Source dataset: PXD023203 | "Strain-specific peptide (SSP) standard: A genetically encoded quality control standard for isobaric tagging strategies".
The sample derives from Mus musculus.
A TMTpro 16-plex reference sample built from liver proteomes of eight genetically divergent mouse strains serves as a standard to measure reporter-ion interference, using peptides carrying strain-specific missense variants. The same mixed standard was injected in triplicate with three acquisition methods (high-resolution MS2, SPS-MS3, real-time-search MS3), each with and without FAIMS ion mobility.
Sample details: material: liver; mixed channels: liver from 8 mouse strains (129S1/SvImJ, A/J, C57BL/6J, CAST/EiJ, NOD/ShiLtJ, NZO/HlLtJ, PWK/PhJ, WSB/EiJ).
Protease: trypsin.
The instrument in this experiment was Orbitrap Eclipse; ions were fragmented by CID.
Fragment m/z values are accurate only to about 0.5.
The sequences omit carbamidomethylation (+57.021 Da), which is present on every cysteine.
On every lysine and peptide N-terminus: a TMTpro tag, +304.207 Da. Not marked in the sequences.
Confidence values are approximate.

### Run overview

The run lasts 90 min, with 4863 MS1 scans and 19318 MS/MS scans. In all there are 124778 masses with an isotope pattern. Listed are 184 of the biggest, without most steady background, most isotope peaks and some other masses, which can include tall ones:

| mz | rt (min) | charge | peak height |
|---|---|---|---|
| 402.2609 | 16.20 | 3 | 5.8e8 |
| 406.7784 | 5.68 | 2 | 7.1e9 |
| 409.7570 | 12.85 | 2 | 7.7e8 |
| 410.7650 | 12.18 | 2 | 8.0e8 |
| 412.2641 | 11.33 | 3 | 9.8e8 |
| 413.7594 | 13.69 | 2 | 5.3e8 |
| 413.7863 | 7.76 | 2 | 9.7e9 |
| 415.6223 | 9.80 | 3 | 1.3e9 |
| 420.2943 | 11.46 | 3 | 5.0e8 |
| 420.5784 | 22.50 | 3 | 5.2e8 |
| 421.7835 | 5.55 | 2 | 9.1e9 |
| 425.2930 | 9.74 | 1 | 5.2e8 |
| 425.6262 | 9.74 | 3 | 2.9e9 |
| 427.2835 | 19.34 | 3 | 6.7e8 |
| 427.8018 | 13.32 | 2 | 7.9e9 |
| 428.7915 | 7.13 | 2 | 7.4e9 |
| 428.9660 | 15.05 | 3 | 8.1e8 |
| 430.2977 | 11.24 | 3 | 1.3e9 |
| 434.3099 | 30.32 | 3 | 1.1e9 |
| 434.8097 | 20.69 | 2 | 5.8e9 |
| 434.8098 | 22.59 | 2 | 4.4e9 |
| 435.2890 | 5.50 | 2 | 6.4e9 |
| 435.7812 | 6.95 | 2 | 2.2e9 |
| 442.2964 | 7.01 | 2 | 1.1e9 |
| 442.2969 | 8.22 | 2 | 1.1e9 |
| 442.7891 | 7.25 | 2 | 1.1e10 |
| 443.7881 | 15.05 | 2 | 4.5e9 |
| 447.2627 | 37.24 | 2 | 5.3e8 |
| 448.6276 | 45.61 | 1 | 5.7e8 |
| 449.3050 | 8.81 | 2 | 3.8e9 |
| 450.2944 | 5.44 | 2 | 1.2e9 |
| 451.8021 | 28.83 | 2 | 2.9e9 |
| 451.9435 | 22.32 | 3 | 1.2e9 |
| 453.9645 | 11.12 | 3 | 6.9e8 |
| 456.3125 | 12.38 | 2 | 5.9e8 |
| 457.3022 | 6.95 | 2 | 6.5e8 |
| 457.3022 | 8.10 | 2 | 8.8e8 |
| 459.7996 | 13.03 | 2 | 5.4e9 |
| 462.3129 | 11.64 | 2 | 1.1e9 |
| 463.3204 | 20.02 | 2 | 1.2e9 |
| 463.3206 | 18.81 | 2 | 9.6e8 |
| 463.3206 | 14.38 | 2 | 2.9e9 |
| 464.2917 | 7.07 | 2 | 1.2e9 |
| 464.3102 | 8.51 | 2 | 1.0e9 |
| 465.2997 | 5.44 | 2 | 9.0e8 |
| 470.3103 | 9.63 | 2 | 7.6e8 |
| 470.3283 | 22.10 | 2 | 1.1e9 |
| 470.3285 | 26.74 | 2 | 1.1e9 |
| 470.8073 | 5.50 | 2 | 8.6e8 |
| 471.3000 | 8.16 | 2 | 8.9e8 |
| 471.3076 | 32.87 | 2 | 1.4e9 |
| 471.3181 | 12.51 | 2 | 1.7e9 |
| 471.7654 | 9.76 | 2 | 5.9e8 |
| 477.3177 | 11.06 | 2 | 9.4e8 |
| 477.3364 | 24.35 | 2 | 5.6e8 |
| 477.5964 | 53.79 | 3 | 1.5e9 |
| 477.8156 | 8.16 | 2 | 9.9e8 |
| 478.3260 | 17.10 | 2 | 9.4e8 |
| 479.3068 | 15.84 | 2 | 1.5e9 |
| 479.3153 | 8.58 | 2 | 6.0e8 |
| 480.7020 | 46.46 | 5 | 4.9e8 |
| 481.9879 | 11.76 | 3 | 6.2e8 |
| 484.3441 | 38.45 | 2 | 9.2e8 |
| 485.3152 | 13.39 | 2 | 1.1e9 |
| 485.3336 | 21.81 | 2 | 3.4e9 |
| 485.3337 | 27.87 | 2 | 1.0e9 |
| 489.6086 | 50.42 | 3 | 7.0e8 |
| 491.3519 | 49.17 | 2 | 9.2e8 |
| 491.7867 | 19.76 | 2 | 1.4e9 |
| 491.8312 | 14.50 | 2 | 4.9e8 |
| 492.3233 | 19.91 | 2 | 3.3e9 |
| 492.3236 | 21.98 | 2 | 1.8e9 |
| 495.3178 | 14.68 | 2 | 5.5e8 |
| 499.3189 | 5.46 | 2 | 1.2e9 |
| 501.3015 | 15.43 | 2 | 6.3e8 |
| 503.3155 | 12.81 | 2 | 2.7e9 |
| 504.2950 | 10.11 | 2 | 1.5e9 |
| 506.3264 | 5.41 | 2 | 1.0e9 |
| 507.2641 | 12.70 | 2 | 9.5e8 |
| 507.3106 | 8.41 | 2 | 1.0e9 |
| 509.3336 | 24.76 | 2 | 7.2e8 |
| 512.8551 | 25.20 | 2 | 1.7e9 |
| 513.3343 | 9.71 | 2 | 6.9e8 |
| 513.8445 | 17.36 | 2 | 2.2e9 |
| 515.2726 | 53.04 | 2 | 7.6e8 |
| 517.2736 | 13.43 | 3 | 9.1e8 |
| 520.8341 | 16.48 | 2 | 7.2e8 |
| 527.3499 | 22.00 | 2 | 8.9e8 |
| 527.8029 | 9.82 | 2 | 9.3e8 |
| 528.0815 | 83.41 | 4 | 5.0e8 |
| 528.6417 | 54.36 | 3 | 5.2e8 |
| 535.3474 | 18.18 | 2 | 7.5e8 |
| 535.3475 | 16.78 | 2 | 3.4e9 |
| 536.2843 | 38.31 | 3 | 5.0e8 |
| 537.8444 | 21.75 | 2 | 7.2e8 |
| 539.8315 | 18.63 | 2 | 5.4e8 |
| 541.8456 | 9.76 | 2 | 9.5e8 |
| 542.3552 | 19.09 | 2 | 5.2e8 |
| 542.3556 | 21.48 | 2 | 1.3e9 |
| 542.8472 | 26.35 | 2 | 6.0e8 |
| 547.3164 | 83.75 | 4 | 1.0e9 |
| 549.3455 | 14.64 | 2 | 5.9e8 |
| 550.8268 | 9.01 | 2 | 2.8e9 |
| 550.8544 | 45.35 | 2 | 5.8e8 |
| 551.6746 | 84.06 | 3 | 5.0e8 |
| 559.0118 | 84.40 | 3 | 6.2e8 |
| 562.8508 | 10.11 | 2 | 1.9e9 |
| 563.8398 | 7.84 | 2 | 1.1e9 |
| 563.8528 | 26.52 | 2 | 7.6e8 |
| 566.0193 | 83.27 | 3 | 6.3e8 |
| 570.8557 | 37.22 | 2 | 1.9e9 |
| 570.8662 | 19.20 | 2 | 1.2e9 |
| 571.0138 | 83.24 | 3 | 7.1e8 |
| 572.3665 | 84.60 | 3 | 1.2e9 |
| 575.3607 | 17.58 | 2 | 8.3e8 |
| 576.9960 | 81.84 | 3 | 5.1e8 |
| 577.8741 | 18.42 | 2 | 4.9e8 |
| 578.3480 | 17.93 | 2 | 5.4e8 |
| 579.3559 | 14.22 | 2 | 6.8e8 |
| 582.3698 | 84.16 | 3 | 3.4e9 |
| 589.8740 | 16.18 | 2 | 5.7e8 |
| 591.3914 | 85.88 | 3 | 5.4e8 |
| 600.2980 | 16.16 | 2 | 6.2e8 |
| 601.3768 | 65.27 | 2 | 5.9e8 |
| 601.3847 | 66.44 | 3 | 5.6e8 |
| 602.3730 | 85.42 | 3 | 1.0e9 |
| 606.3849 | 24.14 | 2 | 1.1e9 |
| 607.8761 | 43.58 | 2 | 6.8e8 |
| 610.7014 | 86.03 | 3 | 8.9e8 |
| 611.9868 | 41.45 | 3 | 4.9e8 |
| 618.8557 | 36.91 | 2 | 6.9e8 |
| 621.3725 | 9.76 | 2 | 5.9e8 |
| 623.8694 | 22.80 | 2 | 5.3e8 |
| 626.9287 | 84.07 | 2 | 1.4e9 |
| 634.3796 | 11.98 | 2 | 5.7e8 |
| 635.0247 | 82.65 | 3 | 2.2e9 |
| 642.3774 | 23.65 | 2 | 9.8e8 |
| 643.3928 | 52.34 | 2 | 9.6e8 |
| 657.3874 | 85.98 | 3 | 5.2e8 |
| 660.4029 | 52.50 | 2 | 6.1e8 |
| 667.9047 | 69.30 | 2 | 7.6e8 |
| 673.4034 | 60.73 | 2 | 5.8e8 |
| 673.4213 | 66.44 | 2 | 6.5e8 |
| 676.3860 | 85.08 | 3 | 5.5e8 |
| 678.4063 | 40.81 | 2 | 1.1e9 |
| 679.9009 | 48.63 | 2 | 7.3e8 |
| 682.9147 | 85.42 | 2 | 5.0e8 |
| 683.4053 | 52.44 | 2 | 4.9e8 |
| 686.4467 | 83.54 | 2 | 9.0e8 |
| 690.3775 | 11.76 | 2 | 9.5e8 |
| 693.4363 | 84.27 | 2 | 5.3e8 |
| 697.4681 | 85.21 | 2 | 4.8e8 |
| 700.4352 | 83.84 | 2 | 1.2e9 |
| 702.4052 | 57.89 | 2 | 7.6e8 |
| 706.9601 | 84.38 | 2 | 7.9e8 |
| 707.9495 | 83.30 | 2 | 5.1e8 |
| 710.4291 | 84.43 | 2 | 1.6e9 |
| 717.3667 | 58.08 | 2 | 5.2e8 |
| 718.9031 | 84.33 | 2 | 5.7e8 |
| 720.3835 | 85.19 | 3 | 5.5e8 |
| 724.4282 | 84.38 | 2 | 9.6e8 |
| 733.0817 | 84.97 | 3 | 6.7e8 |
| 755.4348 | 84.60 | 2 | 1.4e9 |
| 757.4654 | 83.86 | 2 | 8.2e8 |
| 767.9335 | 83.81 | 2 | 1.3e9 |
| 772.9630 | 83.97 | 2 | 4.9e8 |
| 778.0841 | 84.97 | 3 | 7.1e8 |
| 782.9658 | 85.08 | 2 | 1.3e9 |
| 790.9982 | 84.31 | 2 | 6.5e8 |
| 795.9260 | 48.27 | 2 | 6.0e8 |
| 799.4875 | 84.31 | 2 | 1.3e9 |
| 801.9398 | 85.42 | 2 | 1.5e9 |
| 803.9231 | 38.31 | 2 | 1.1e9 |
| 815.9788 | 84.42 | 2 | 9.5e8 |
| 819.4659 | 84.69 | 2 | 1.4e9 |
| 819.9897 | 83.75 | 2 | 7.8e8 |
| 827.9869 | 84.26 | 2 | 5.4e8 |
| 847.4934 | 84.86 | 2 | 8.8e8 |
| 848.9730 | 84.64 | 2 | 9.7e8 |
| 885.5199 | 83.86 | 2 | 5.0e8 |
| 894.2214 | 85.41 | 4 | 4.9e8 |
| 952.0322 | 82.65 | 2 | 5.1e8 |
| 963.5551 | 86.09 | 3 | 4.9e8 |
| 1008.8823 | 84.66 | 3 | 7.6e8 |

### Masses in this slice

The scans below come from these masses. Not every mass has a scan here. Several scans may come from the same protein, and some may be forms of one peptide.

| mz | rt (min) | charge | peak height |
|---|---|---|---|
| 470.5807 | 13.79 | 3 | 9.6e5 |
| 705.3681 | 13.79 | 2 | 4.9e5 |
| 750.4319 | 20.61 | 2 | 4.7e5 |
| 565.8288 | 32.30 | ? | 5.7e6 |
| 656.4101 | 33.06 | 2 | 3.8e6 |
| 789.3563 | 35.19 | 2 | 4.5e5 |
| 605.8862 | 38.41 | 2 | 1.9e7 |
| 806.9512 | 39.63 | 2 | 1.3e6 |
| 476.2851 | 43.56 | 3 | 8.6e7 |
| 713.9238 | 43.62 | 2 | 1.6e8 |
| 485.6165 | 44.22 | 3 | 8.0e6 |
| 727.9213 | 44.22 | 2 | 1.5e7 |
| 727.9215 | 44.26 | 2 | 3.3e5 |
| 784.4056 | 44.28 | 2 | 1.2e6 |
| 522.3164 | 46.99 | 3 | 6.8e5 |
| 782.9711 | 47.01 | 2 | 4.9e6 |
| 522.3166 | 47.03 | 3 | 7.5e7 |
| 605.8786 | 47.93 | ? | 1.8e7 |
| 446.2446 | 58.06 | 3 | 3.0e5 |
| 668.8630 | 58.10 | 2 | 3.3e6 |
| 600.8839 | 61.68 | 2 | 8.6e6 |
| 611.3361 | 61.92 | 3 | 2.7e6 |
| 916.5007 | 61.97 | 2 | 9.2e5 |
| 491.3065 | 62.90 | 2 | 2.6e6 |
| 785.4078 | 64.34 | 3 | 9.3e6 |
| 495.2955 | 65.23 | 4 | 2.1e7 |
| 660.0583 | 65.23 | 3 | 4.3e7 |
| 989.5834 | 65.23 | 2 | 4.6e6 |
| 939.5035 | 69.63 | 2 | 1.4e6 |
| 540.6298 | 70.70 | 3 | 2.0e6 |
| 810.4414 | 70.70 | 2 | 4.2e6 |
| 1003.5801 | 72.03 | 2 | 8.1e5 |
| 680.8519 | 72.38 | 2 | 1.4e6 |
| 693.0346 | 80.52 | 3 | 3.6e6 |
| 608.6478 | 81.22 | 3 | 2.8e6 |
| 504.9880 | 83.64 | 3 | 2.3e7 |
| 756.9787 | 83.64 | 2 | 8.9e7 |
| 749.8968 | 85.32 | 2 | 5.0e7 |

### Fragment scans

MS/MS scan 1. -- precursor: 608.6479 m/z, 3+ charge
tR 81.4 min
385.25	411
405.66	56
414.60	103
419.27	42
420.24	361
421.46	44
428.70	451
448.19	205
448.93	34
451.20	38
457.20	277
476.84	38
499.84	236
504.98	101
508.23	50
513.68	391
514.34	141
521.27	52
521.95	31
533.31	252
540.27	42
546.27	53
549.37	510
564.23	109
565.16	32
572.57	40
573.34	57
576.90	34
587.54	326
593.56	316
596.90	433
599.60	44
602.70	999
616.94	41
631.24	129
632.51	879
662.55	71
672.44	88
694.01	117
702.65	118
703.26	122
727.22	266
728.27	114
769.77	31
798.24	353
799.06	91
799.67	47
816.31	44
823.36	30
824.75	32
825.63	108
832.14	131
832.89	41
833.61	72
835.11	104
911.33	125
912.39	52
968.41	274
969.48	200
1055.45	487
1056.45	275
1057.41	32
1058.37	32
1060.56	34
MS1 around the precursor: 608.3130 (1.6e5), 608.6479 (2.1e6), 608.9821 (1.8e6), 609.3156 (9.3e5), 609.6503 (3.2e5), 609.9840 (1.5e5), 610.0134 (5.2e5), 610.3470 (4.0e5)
Peak identities:
602.70  precursor-H2O(3+)
549.37  b8(2+)
1055.45  y9
428.70  b5(2+)
596.90  y10(2+)
385.25  b4(2+)
513.68  b7(2+)
420.24  b1
798.24  y6
457.20  b6(2+)
1056.45  y9 M+1
968.41  y8
727.22  y5
533.31  b2
969.48  y8 M+1
631.24  b9(2+)
911.33  y7
703.26  y12(2+)
694.01  y12-H2O(2+)
728.27  y5 M+1
564.23  y4
825.63  b12(2+)
504.98  b7-H2O(2+)
799.06  y6 M+1
546.27  y4-H2O
912.39  y7 M+1
565.16  y4 M+1
ID: DIVHSGLAYT[+27.9949]MER (likely, 80%) / other (unlikely, 20%)
From: Glutamate dehydrogenase 1, mitochondrial (Glud1, P26443), if the peptide is right

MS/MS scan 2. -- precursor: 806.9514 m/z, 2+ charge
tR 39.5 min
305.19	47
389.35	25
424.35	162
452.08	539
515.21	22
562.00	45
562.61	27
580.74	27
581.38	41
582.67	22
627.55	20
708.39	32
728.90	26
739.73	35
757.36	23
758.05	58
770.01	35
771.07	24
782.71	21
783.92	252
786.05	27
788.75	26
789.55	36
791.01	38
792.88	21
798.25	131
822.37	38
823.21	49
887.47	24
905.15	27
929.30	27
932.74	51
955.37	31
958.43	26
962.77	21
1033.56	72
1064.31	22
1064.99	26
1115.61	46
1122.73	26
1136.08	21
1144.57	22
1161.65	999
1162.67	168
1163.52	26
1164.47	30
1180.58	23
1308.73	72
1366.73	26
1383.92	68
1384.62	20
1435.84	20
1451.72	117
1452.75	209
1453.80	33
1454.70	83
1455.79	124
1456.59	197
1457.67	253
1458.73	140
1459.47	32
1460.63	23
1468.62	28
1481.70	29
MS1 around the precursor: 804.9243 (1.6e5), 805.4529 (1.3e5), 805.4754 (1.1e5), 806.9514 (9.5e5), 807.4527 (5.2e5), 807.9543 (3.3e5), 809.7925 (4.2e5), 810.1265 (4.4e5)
Peak identities:
1161.65  y7
452.08  b1
424.35  a1
798.25  precursor-H2O(2+)
1033.56  b6
581.38  y7(2+)
822.37  y4
708.39  y3
887.47  b5-H2O
ID: FPNQNQT[+27.9949]K (probable, 90%)
From: Cytochrome c oxidase subunit 6B1 (Cox6b1, P56391)

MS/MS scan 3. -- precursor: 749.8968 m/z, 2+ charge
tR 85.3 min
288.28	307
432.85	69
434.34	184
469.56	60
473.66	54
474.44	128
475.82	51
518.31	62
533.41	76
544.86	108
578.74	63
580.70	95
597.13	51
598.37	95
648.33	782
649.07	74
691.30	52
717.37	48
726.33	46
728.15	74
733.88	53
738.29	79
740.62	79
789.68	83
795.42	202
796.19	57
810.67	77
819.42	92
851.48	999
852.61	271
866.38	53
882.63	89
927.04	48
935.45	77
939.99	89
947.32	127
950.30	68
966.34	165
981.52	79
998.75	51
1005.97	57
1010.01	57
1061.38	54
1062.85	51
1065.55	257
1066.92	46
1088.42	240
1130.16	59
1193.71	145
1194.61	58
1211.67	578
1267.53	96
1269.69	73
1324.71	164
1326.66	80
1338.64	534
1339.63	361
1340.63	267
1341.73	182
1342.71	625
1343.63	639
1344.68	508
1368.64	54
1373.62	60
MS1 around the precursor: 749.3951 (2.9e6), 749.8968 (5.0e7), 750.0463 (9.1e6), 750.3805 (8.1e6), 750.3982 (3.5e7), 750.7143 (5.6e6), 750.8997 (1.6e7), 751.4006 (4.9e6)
Peak identities:
851.48  y6
648.33  b3
1211.67  b7
288.28  y2
852.61  y6 M+1
1065.55  y8
795.42  b4
434.34  b1
966.34  y7
1324.71  b8
1193.71  b7-H2O
981.52  b5
518.31  y4
1194.61  b7-H2O M+1
ID: EVDFWTELR (confident, 99%)
From: Liver carboxylesterase 1 (Ces1, Q8VCC2)

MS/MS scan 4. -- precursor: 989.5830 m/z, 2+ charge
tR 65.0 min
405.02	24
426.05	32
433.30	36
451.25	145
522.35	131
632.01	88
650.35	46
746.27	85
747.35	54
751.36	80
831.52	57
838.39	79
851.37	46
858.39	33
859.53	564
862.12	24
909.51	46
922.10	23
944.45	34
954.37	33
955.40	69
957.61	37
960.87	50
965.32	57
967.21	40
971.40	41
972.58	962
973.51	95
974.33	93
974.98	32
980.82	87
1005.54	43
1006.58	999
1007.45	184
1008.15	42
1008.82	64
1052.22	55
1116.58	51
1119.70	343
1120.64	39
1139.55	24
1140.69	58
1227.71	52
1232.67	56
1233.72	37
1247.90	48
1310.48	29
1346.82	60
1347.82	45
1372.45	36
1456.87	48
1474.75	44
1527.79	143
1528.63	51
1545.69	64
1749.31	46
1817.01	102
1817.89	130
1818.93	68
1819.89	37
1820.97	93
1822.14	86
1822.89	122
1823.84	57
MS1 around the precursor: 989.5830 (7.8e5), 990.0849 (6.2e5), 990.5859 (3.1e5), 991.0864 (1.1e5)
Peak identities:
1006.58  y8
972.58  b7
859.53  b6
1119.70  y9
1007.45  y8 M+1
451.25  y1
1527.79  b14
522.35  y2
973.51  b7 M+1
980.82  precursor-H2O(2+)
746.27  b5
751.36  y5
838.39  y6
955.40  b7-NH3
1545.69  y13
1346.82  y11
1140.69  b9
831.52  a6
1232.67  y10
1227.71  b10
1528.63  b14 M+1
909.51  y7
650.35  y4
1347.82  y11 M+1
1474.75  y12
1120.64  y9 M+1
1233.72  y10 M+1
944.45  a7
954.37  b7-H2O
ID: GAAQNIIPASTGAAK (confident, 99%)
From: Glyceraldehyde-3-phosphate dehydrogenase (Gapdh, P16858)

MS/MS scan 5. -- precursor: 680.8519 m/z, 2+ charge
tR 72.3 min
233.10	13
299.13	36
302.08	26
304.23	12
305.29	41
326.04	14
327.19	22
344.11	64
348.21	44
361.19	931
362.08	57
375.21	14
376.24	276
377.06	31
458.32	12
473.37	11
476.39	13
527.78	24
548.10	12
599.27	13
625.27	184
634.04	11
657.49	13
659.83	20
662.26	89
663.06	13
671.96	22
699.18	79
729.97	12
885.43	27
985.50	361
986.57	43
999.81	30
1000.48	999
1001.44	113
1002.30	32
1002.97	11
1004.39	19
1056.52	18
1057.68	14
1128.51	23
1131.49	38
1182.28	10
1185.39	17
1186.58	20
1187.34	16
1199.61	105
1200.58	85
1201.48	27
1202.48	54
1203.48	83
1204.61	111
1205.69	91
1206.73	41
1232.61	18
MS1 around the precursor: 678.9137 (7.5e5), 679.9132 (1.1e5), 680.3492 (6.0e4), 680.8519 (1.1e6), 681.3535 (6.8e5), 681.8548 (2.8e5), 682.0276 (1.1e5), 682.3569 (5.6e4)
Peak identities:
1000.48  b6
361.19  y2
985.50  y7
376.24  b1
1001.44  b6 M+1
662.26  y4
344.11  y2-NH3
362.08  y2 M+1
348.21  a1
986.57  y7 M+1
377.06  b1 M+1
885.43  b5
671.96  precursor-H2O(2+)
1186.58  b7
ID: APPEWDWR (confident, 99%)
From: Cathepsin F (Ctsf, Q9R013)

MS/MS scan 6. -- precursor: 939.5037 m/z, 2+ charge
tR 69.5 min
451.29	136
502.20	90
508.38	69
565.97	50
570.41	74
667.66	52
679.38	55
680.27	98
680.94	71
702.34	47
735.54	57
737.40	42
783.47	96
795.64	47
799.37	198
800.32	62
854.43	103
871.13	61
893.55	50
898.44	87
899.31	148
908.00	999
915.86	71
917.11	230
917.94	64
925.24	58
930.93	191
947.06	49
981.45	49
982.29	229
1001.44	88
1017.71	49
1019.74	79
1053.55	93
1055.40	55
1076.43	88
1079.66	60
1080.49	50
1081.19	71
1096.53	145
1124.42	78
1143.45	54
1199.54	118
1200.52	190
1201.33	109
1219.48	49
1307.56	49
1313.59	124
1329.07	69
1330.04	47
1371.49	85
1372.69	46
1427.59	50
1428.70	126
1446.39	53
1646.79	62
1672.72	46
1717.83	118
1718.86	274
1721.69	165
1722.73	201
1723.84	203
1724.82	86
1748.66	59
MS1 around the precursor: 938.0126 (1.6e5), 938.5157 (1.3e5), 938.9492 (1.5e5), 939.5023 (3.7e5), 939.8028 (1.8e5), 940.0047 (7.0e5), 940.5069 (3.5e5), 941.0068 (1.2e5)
Peak identities:
799.37  b4
451.29  y1
1199.54  b8
898.44  b5
800.32  b4 M+1
1079.66  y7
679.38  y3
1427.59  b10
893.55  y5
1080.49  y7 M+1
ID: YS[+27.9949]TDVSVDEVK (unlikely, 20%) / YST[+27.9949]DVSVDEVK (unlikely, 15%) / other (likely, 65%)
From: Glutamate dehydrogenase 1, mitochondrial (Glud1, P26443), if the peptide is right

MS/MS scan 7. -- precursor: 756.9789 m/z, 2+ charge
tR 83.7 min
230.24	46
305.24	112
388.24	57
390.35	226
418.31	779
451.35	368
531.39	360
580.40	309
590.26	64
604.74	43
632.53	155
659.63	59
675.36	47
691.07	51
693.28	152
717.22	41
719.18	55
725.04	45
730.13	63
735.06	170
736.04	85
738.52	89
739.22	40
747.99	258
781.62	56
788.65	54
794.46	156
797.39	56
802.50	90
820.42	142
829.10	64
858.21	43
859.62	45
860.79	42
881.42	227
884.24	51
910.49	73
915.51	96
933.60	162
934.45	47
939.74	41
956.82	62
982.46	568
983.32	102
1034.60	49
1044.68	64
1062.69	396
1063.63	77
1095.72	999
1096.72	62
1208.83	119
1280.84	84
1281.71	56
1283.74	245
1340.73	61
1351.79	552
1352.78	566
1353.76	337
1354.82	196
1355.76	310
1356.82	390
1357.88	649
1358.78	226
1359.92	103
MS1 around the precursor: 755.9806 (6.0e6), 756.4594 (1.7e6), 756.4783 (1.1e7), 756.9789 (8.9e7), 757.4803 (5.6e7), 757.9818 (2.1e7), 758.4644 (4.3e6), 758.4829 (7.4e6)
Peak identities:
1095.72  y7
418.31  b1
982.46  y6
1062.69  b7
451.35  y1
531.39  b2
580.40  y2
747.99  precursor-H2O(2+)
881.42  y5
390.35  a1
933.60  b6
794.46  y4
632.53  b3
693.28  y3
820.42  b5
983.32  y6 M+1
915.51  b6-H2O
802.50  b5-H2O
1063.63  b7 M+1
1044.68  b7-H2O
1096.72  y7 M+1
1034.60  a7
934.45  b6 M+1
675.36  y3-H2O
ID: IITSTLEK (confident, 99%)
From: Peroxisomal bifunctional enzyme (Ehhadh, Q9DBM2)

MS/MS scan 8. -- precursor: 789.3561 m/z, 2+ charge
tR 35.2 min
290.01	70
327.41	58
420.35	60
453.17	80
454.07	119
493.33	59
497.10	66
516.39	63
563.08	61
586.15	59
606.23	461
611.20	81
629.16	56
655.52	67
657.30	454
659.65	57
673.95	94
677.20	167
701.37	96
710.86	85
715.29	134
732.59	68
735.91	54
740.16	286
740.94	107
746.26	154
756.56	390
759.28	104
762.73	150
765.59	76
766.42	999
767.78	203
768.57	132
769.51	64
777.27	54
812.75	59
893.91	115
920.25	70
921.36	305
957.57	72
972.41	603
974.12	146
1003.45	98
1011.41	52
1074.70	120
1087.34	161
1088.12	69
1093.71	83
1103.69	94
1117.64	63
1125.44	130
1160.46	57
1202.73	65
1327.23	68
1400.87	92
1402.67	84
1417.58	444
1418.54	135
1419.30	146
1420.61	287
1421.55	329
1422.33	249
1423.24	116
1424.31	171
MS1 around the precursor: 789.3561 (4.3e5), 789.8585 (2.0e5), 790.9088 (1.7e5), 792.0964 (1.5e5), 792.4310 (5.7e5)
Peak identities:
972.41  y8
606.23  b3
657.30  y5
921.36  b6
677.20  b4
1087.34  y9
1125.44  b8
453.17  y3
290.01  y2
ID: ADDADEFGYS[+27.9949]R (probable, 85%) / other (unlikely, 15%)
From: Staphylococcal nuclease domain-containing protein 1 (Snd1, Q78PY7)

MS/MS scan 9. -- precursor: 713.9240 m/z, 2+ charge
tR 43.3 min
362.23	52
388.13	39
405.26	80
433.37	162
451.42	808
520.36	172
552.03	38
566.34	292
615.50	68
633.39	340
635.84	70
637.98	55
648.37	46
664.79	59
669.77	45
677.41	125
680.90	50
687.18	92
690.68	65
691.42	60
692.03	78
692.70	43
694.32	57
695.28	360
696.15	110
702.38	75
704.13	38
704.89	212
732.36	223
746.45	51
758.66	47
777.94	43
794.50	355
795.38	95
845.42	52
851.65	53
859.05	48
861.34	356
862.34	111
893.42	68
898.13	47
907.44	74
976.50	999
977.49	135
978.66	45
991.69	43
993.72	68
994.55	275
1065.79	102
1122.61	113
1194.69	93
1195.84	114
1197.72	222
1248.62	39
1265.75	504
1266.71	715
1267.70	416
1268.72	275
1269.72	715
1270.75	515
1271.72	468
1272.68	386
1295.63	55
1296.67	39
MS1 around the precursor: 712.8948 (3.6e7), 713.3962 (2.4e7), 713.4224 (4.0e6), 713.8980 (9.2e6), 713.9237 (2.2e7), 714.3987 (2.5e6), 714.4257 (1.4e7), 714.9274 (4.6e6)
Peak identities:
976.50  b7
451.42  y1
695.28  y3
861.34  b6
794.50  y4
633.39  b4
566.34  y2
994.55  y6
732.36  b5
704.89  precursor-H2O(2+)
520.36  b3
433.37  b2 or y1-H2O
977.49  b7 M+1
677.41  y3-H2O
862.34  b6 M+1
696.15  y3 M+1
1065.79  y7
795.38  y4 M+1
405.26  a2
907.44  y5
615.50  b4-H2O
362.23  b1
ID: GASIVEDK (confident, 99%)
From: Glutamate dehydrogenase 1, mitochondrial (Glud1, P26443)

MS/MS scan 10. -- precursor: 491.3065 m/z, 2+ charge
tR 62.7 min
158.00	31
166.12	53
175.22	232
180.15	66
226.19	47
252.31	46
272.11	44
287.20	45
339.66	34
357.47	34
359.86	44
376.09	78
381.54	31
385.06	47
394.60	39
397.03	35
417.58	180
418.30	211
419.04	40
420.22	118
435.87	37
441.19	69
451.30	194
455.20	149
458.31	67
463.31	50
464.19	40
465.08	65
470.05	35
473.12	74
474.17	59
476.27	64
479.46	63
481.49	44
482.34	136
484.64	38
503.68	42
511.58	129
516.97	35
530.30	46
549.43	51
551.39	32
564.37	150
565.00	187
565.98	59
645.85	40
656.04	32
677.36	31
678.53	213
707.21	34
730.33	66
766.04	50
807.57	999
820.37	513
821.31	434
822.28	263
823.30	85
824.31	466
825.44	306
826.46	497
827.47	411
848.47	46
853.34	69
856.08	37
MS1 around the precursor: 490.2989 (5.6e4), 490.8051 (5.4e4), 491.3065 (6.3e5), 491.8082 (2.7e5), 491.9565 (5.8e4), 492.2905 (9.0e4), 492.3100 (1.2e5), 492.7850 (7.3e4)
Peak identities: none made
ID: unidentified

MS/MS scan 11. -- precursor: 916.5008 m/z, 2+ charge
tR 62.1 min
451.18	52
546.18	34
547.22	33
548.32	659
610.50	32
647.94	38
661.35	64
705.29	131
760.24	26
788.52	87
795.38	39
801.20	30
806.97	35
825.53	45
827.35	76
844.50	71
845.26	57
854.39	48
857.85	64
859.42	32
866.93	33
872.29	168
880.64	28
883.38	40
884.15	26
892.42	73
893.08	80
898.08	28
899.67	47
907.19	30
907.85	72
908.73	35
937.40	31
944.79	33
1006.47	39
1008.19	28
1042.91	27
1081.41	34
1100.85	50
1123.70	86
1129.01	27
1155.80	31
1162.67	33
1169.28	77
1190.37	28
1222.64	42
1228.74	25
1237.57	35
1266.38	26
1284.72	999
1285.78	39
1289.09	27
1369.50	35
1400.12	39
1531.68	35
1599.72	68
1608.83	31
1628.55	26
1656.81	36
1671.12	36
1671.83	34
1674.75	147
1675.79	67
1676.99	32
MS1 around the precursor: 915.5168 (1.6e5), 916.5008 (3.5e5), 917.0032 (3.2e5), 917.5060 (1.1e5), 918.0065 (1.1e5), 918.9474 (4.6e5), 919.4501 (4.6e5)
Peak identities:
1284.72  b9
548.32  y2
705.29  b4
788.52  b5-H2O
451.18  y1
1285.78  b9 M+1
1006.47  b7
859.42  b6-H2O
937.40  y5-H2O
ID: GLETTAT[+27.9949]YDPK (probable, 85%) / other (unlikely, 15%)
From: Peroxisomal acyl-coenzyme A oxidase 1 (Acox1, Q9R0H0)

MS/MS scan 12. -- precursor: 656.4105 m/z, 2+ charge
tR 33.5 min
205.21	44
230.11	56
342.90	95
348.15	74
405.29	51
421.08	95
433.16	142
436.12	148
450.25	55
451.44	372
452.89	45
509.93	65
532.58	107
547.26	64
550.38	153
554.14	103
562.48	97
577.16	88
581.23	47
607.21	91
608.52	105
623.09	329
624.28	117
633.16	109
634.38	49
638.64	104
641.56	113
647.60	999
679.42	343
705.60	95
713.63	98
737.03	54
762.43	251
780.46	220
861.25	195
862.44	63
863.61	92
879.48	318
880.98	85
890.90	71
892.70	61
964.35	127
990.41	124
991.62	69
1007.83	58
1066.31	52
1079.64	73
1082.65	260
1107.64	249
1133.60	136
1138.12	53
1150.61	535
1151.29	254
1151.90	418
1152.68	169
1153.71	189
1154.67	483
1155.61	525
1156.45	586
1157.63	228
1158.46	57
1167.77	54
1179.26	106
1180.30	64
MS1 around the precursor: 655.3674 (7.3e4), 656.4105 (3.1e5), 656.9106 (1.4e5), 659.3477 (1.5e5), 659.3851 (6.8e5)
Peak identities:
647.60  precursor-H2O(2+)
451.44  y1
679.42  y3
879.48  y5
762.43  b5
780.46  y4
550.38  y2
405.29  a2
ID: GAVTEVK (probable, 95%)
From: Cathepsin F (Ctsf, Q9R013) (or a close relative)

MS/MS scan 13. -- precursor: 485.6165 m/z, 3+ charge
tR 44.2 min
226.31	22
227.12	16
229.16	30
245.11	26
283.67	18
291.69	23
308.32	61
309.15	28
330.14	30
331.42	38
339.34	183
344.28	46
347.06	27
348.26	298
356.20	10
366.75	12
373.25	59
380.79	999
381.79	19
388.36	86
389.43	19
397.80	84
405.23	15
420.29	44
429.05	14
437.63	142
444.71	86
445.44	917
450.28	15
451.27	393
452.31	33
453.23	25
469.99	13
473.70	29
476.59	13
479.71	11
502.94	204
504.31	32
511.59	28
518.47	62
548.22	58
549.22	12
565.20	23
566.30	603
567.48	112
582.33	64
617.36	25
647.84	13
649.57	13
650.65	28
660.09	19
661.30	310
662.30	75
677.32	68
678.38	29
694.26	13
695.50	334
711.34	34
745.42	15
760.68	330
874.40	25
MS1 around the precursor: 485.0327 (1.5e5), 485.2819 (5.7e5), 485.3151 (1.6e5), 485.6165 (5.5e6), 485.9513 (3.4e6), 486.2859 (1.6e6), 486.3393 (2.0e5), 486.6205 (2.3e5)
Relative to scan 9, this peptide measures about 27.99 Da heavier. Recurring here: that scan's y1, y2 and y3. Shifted by that mass: scan 9's b3 to 548.22, b4 to 661.30.
Peak identities:
380.79  b5(2+)
445.44  b6(2+)
566.30  y2
451.27  y1
695.50  y3
661.30  b4
348.26  y3(2+)
502.94  b7(2+) or y6-H2O(2+)
567.48  y2 M+1
397.80  y4(2+)
662.30  b4 M+1
677.32  y3-H2O
548.22  b3
452.31  y1 M+1
549.22  b3 M+1
ID: GAS[+27.9949]IVEDK (probable, 85%) / other (unlikely, 15%)
From: Glutamate dehydrogenase 1, mitochondrial (Glud1, P26443)

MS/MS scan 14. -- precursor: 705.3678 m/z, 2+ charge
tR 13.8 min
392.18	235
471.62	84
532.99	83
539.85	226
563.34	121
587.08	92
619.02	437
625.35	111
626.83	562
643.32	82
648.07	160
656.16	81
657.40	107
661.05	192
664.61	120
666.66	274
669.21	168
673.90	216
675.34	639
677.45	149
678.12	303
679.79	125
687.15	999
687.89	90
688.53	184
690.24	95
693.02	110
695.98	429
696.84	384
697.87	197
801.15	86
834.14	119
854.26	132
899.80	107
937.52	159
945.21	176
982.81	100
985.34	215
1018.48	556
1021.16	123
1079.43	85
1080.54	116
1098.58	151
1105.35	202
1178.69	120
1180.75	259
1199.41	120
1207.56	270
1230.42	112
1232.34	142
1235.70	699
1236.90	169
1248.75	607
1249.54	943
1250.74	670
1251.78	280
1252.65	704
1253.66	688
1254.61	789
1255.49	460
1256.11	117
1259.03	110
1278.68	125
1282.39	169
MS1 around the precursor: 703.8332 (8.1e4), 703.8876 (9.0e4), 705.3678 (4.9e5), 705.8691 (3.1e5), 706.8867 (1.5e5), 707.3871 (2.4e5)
Peak identities:
1235.70  b8
1018.48  y8
695.98  precursor-H2O(2+)
392.18  b1
985.34  b6
1236.90  b8 M+1
1098.58  b7
854.26  b5
563.34  b3
1080.54  b7-H2O
ID: SGNQYMLHR (probable, 90%)
From: Kininogen-1 (Kng1, O08677)

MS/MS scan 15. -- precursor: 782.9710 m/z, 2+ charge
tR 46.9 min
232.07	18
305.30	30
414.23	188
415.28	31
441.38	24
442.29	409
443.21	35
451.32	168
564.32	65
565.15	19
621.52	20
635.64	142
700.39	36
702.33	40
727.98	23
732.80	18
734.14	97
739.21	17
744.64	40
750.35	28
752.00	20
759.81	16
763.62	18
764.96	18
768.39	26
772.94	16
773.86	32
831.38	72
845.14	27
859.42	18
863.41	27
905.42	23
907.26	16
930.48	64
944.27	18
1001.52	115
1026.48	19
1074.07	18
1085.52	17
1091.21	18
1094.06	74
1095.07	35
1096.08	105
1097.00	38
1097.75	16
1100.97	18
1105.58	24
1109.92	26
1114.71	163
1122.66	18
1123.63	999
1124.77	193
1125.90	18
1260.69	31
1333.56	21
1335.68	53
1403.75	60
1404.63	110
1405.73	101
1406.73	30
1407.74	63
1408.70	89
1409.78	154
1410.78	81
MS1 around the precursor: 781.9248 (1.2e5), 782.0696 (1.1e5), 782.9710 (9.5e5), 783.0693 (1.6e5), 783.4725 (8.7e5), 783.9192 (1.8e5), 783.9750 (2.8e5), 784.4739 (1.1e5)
Peak identities:
1123.63  y7
442.29  b1
1124.77  y7 M+1
414.23  a1
451.32  y1
1114.71  b7
1001.52  b6
831.38  b4
564.32  y2
930.48  b5
702.33  b3
443.21  b1 M+1
773.86  precursor-H2O(2+)
863.41  y5
1105.58  y7-H2O
565.15  y2 M+1
ID: HPYEVAIK (confident, 99%)
From: Peroxisomal bifunctional enzyme (Ehhadh, Q9DBM2)

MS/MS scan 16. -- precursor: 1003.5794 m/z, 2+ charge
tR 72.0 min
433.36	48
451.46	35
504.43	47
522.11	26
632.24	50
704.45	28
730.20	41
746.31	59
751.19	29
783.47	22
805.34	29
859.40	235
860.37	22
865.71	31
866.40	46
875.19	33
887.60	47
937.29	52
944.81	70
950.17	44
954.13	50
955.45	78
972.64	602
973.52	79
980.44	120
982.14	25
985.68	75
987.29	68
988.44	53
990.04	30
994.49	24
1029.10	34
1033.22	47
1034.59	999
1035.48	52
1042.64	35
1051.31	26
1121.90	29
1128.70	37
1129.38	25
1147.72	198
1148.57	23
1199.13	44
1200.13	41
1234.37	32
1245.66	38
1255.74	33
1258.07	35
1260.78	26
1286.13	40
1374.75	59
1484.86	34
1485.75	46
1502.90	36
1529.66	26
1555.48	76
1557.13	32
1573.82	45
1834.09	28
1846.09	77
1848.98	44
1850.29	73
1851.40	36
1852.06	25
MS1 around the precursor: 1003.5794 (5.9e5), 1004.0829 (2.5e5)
Compared with scan 4, the neutral mass is about 27.99 Da heavier. Shared peaks include that scan's b5, b6, b7, y1 and y2. Moved by the same mass: scan 4's b10 to 1255.74, y6 to 866.40, y8 to 1034.59, y9 to 1147.72, y10 to 1260.78.
Peak identities:
1034.59  y8
972.64  b7
859.40  b6
1147.72  y9
973.52  b7 M+1
955.45  b7-NH3
1374.75  y11
746.31  b5
1035.48  y8 M+1
866.40  y6
1485.75  y12-NH3
1573.82  y13
1502.90  y12
451.46  y1
1255.74  b10
1260.78  y10
522.11  y2
994.49  precursor-H2O(2+)
1148.57  y9 M+1
860.37  b6 M+1
ID: GAAQNIIPAS[+27.9949]TGAAK (probable, 90%)
From: Glyceraldehyde-3-phosphate dehydrogenase (Gapdh, P16858)

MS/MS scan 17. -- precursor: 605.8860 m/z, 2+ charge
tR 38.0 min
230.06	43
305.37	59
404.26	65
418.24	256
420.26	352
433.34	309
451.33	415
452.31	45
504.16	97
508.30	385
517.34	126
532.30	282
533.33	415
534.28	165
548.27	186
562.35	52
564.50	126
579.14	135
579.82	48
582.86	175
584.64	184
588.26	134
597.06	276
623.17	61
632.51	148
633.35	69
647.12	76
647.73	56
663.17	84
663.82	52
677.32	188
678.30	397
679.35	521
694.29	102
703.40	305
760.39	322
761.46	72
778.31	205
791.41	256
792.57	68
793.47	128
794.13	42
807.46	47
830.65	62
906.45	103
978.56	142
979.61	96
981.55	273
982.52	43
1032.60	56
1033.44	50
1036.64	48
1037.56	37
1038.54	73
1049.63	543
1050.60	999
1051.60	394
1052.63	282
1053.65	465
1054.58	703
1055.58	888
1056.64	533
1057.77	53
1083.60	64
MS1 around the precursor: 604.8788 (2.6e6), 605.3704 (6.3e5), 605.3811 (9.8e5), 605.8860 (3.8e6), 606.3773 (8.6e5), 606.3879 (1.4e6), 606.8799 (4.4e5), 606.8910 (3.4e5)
Peak identities: none made
ID: unknown

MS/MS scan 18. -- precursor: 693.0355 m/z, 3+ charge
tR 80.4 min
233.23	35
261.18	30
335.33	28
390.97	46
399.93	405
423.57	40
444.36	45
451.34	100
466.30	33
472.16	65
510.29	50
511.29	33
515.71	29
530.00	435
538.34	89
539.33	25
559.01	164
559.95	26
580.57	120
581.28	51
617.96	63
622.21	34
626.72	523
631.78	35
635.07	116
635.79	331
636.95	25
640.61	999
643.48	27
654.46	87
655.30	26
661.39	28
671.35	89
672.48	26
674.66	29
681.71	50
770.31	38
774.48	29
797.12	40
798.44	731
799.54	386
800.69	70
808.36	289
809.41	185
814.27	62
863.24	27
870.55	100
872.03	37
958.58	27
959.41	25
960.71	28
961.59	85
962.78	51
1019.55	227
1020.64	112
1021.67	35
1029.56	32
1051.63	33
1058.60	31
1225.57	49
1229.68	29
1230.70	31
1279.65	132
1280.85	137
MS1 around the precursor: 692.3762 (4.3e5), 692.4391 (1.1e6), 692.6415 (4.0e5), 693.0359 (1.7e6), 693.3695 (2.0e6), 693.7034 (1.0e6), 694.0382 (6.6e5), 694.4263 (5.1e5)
Peak identities:
640.61  b8(2+)
798.44  y4
530.00  y6(2+)
399.93  y4(2+)
799.54  y4 M+1
635.79  y8(2+)
808.36  b4
1019.55  b6
809.41  b4 M+1
559.01  b7(2+)
1279.65  b8
1020.64  b6 M+1
451.34  y1
538.34  y2
961.59  y5
962.78  y5 M+1
510.29  b6(2+)
622.21  b3
1058.60  y6
539.33  y2 M+1
ID: ESTWPNPYPYSK (confident, 99%)
From: NADPH-dependent 3-keto-steroid reductase Hsd3b5 (Hsd3b5, Q61694)

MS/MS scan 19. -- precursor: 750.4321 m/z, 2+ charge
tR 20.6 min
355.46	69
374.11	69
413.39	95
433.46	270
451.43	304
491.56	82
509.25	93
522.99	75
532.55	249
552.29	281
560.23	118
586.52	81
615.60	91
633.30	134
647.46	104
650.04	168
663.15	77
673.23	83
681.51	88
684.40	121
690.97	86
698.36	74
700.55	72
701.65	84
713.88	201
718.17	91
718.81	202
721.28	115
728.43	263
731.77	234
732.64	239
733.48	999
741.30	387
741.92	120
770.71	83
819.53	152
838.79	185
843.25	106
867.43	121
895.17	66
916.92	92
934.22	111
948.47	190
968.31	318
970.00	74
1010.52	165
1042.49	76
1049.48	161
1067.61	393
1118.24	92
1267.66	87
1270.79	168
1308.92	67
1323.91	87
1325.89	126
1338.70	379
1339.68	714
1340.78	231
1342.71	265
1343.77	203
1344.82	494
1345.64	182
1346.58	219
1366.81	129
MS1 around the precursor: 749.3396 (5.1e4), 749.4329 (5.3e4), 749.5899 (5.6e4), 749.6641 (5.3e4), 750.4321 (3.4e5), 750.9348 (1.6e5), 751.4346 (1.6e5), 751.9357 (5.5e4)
Peak identities:
1067.61  y7
741.30  precursor-H2O(2+)
968.31  y6
451.43  y1
552.29  y2
433.46  b1 or y1-H2O
532.55  b2
948.47  b6
1049.48  b7
819.53  b5
633.30  b3
867.43  y5
681.51  y3
ID: QVTDAETK (confident, 98%)
From: Mitotic checkpoint protein BUB3 (Bub3, Q9WVA3)

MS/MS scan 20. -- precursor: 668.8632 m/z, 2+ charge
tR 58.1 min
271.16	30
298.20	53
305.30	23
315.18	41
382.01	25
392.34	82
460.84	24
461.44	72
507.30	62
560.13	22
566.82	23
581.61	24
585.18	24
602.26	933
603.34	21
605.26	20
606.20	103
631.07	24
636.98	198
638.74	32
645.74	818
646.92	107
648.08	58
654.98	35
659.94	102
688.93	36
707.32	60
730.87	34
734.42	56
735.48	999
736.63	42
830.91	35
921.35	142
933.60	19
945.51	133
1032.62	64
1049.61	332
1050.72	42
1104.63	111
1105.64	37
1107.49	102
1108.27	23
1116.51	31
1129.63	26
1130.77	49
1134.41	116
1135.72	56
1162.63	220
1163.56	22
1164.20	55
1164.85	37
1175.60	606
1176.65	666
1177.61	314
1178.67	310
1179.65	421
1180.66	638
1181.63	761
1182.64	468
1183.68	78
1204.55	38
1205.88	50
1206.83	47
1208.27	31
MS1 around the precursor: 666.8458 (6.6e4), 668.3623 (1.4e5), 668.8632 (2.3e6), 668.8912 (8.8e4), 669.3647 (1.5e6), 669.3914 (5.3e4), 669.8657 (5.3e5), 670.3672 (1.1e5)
Peak identities:
735.48  b4
602.26  y4
1049.61  b6
1162.63  b7
921.35  b5
945.51  y7
606.20  b3
659.94  precursor-H2O(2+)
392.34  b1
1032.62  b6-NH3
507.30  b2
736.63  b4 M+1
1050.72  b6 M+1
271.16  y2-NH3
1163.56  b7 M+1
603.34  y4 M+1
ID: SS[+27.9949]VEWQIR (probable, 90%)
From: Argininosuccinate lyase (Asl, Q91YI0)

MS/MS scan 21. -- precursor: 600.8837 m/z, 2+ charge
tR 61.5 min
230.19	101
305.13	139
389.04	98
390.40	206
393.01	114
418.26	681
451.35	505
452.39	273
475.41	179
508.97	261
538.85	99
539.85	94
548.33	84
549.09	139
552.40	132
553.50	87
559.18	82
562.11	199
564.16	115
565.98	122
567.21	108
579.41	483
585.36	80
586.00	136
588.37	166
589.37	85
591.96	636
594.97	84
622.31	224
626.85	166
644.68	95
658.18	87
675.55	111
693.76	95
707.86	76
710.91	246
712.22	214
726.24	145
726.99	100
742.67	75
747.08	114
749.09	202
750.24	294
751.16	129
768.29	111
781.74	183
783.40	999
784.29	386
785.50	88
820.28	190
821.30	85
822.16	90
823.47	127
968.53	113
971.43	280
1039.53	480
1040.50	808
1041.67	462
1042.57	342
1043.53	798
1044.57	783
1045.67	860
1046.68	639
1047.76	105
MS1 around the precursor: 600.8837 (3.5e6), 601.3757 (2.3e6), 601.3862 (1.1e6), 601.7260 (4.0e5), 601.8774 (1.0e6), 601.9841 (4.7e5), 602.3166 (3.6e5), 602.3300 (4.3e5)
Peak identities: none made
ID: no confident match

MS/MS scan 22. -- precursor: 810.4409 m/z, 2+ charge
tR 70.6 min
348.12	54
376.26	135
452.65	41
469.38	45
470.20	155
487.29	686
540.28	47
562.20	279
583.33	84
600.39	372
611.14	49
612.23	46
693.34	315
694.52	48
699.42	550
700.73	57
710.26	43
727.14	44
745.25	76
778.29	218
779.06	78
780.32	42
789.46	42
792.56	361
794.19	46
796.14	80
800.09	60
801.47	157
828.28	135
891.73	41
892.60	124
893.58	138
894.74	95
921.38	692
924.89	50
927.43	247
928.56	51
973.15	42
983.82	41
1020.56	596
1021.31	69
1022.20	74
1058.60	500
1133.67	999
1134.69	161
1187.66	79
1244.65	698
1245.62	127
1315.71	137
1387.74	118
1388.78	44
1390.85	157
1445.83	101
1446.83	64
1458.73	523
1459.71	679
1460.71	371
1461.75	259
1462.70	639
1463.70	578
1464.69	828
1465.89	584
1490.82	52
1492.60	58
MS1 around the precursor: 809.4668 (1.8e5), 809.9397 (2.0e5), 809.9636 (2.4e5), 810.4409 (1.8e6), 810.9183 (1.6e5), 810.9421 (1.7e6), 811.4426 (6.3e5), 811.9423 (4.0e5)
Peak identities:
1133.67  b8
1244.65  y11
921.38  b6
487.29  y4
1020.56  b7
699.42  y6
1058.60  y9
600.39  y5
792.56  b5
693.34  b4
562.20  b3
927.43  y8
1134.69  b8 M+1
801.47  precursor-H2O(2+)
470.20  y4-NH3
893.58  a6
828.28  y7
376.26  b1
1245.62  y11 M+1
1445.83  b11
583.33  y5-NH3
1187.66  y10
1446.83  b11 M+1
928.56  y8 M+1
694.52  b4 M+1
469.38  y4-H2O
ID: AGEMVEVLPSQR (confident, 99%)
From: SEC14-like protein 4 (Sec14l4, Q8R0F9)

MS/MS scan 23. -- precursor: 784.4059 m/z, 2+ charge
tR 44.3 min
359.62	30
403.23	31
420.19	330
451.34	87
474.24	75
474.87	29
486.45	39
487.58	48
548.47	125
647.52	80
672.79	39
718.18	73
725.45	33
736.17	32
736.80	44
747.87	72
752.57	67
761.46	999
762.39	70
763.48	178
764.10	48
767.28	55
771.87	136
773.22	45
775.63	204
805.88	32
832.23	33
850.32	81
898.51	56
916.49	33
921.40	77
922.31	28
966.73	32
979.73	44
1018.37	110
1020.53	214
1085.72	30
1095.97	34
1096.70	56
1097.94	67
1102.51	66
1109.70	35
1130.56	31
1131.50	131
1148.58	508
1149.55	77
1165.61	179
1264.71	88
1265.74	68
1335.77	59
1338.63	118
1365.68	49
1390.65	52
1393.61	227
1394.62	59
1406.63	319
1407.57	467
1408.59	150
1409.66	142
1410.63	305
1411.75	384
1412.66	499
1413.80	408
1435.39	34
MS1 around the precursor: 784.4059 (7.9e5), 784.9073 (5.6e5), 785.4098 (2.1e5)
Peak identities:
1148.58  y10
420.19  b1
1393.61  b10
1020.53  y9
775.63  precursor-H2O(2+)
1165.61  b8
1131.50  y10-NH3
548.47  b2
1018.37  b7
1264.71  b9
850.32  y7
647.52  b3
1149.55  y10 M+1
921.40  y8
1265.74  b9 M+1
1394.62  b10 M+1
1365.68  a10
403.23  y3
1130.56  y10-H2O
922.31  y8 M+1
ID: DQVANS[+27.9949]AFVER (probable, 90%)
From: Heat shock protein HSP 90-alpha (Hsp90aa1, P07901)

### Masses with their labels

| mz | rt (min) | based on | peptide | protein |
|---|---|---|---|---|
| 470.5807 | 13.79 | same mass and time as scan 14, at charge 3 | SGNQYMLHR | Kng1 |
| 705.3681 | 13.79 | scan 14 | SGNQYMLHR | Kng1 |
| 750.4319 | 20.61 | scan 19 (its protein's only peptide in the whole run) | QVTDAETK | Bub3 (rests on one peptide) |
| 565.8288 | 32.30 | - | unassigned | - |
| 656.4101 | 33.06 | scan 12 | GAVTEVK | Ctsf (or a close relative) |
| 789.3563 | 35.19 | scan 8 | ADDADEFGYS[+27.9949]R | Snd1 |
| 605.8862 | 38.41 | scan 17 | unassigned | - |
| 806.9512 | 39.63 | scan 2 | FPNQNQT[+27.9949]K | Cox6b1 |
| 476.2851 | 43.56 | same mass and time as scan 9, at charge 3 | GASIVEDK | Glud1 |
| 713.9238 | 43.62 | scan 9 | GASIVEDK | Glud1 |
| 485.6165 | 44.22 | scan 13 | GAS[+27.9949]IVEDK | Glud1 |
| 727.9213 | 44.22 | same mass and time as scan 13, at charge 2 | GAS[+27.9949]IVEDK | Glud1 |
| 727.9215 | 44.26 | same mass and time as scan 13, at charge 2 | GAS[+27.9949]IVEDK | Glud1 |
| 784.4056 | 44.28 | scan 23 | DQVANS[+27.9949]AFVER | Hsp90aa1 |
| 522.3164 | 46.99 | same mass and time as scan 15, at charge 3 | HPYEVAIK | Ehhadh |
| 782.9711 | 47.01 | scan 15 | HPYEVAIK | Ehhadh |
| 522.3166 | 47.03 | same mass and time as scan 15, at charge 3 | HPYEVAIK | Ehhadh |
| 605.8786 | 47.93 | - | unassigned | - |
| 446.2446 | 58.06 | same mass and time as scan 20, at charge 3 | SS[+27.9949]VEWQIR | Asl |
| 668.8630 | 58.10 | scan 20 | SS[+27.9949]VEWQIR | Asl |
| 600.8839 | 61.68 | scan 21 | unassigned | - |
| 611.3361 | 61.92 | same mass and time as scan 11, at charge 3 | GLETTAT[+27.9949]YDPK | Acox1 |
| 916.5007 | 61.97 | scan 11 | GLETTAT[+27.9949]YDPK | Acox1 |
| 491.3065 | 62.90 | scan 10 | unassigned | - |
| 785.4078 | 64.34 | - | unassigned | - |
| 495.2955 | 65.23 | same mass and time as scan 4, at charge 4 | GAAQNIIPASTGAAK | Gapdh |
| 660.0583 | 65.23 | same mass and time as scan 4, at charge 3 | GAAQNIIPASTGAAK | Gapdh |
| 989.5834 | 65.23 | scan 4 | GAAQNIIPASTGAAK | Gapdh |
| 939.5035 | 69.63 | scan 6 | YS[+27.9949]TDVSVDEVK (only a guess) | Glud1, if the peptide is right |
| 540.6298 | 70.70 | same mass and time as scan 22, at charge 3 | AGEMVEVLPSQR | Sec14l4 |
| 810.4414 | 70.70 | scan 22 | AGEMVEVLPSQR | Sec14l4 |
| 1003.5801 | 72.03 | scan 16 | GAAQNIIPAS[+27.9949]TGAAK | Gapdh |
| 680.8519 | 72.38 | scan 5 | APPEWDWR | Ctsf |
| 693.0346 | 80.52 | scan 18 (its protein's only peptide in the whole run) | ESTWPNPYPYSK | Hsd3b5 (rests on one peptide) |
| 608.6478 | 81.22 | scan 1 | DIVHSGLAYT[+27.9949]MER (uncertain) | Glud1, if the peptide is right |
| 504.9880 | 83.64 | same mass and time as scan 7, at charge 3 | IITSTLEK | Ehhadh |
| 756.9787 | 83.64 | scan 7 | IITSTLEK | Ehhadh |
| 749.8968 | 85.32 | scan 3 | EVDFWTELR | Ces1 |

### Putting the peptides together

- Scans 5 and 12: 2 peptides of Cathepsin F (Ctsf, Q9R013). These scans cover residues 249-256 and 259-265 of its 462 residues. 1 of the peptides could also come from a close relative.
- Scans 7 and 15: 2 peptides of Peroxisomal bifunctional enzyme (Ehhadh, Q9DBM2). These scans cover residues 241-248 and 337-344 of its 718 residues.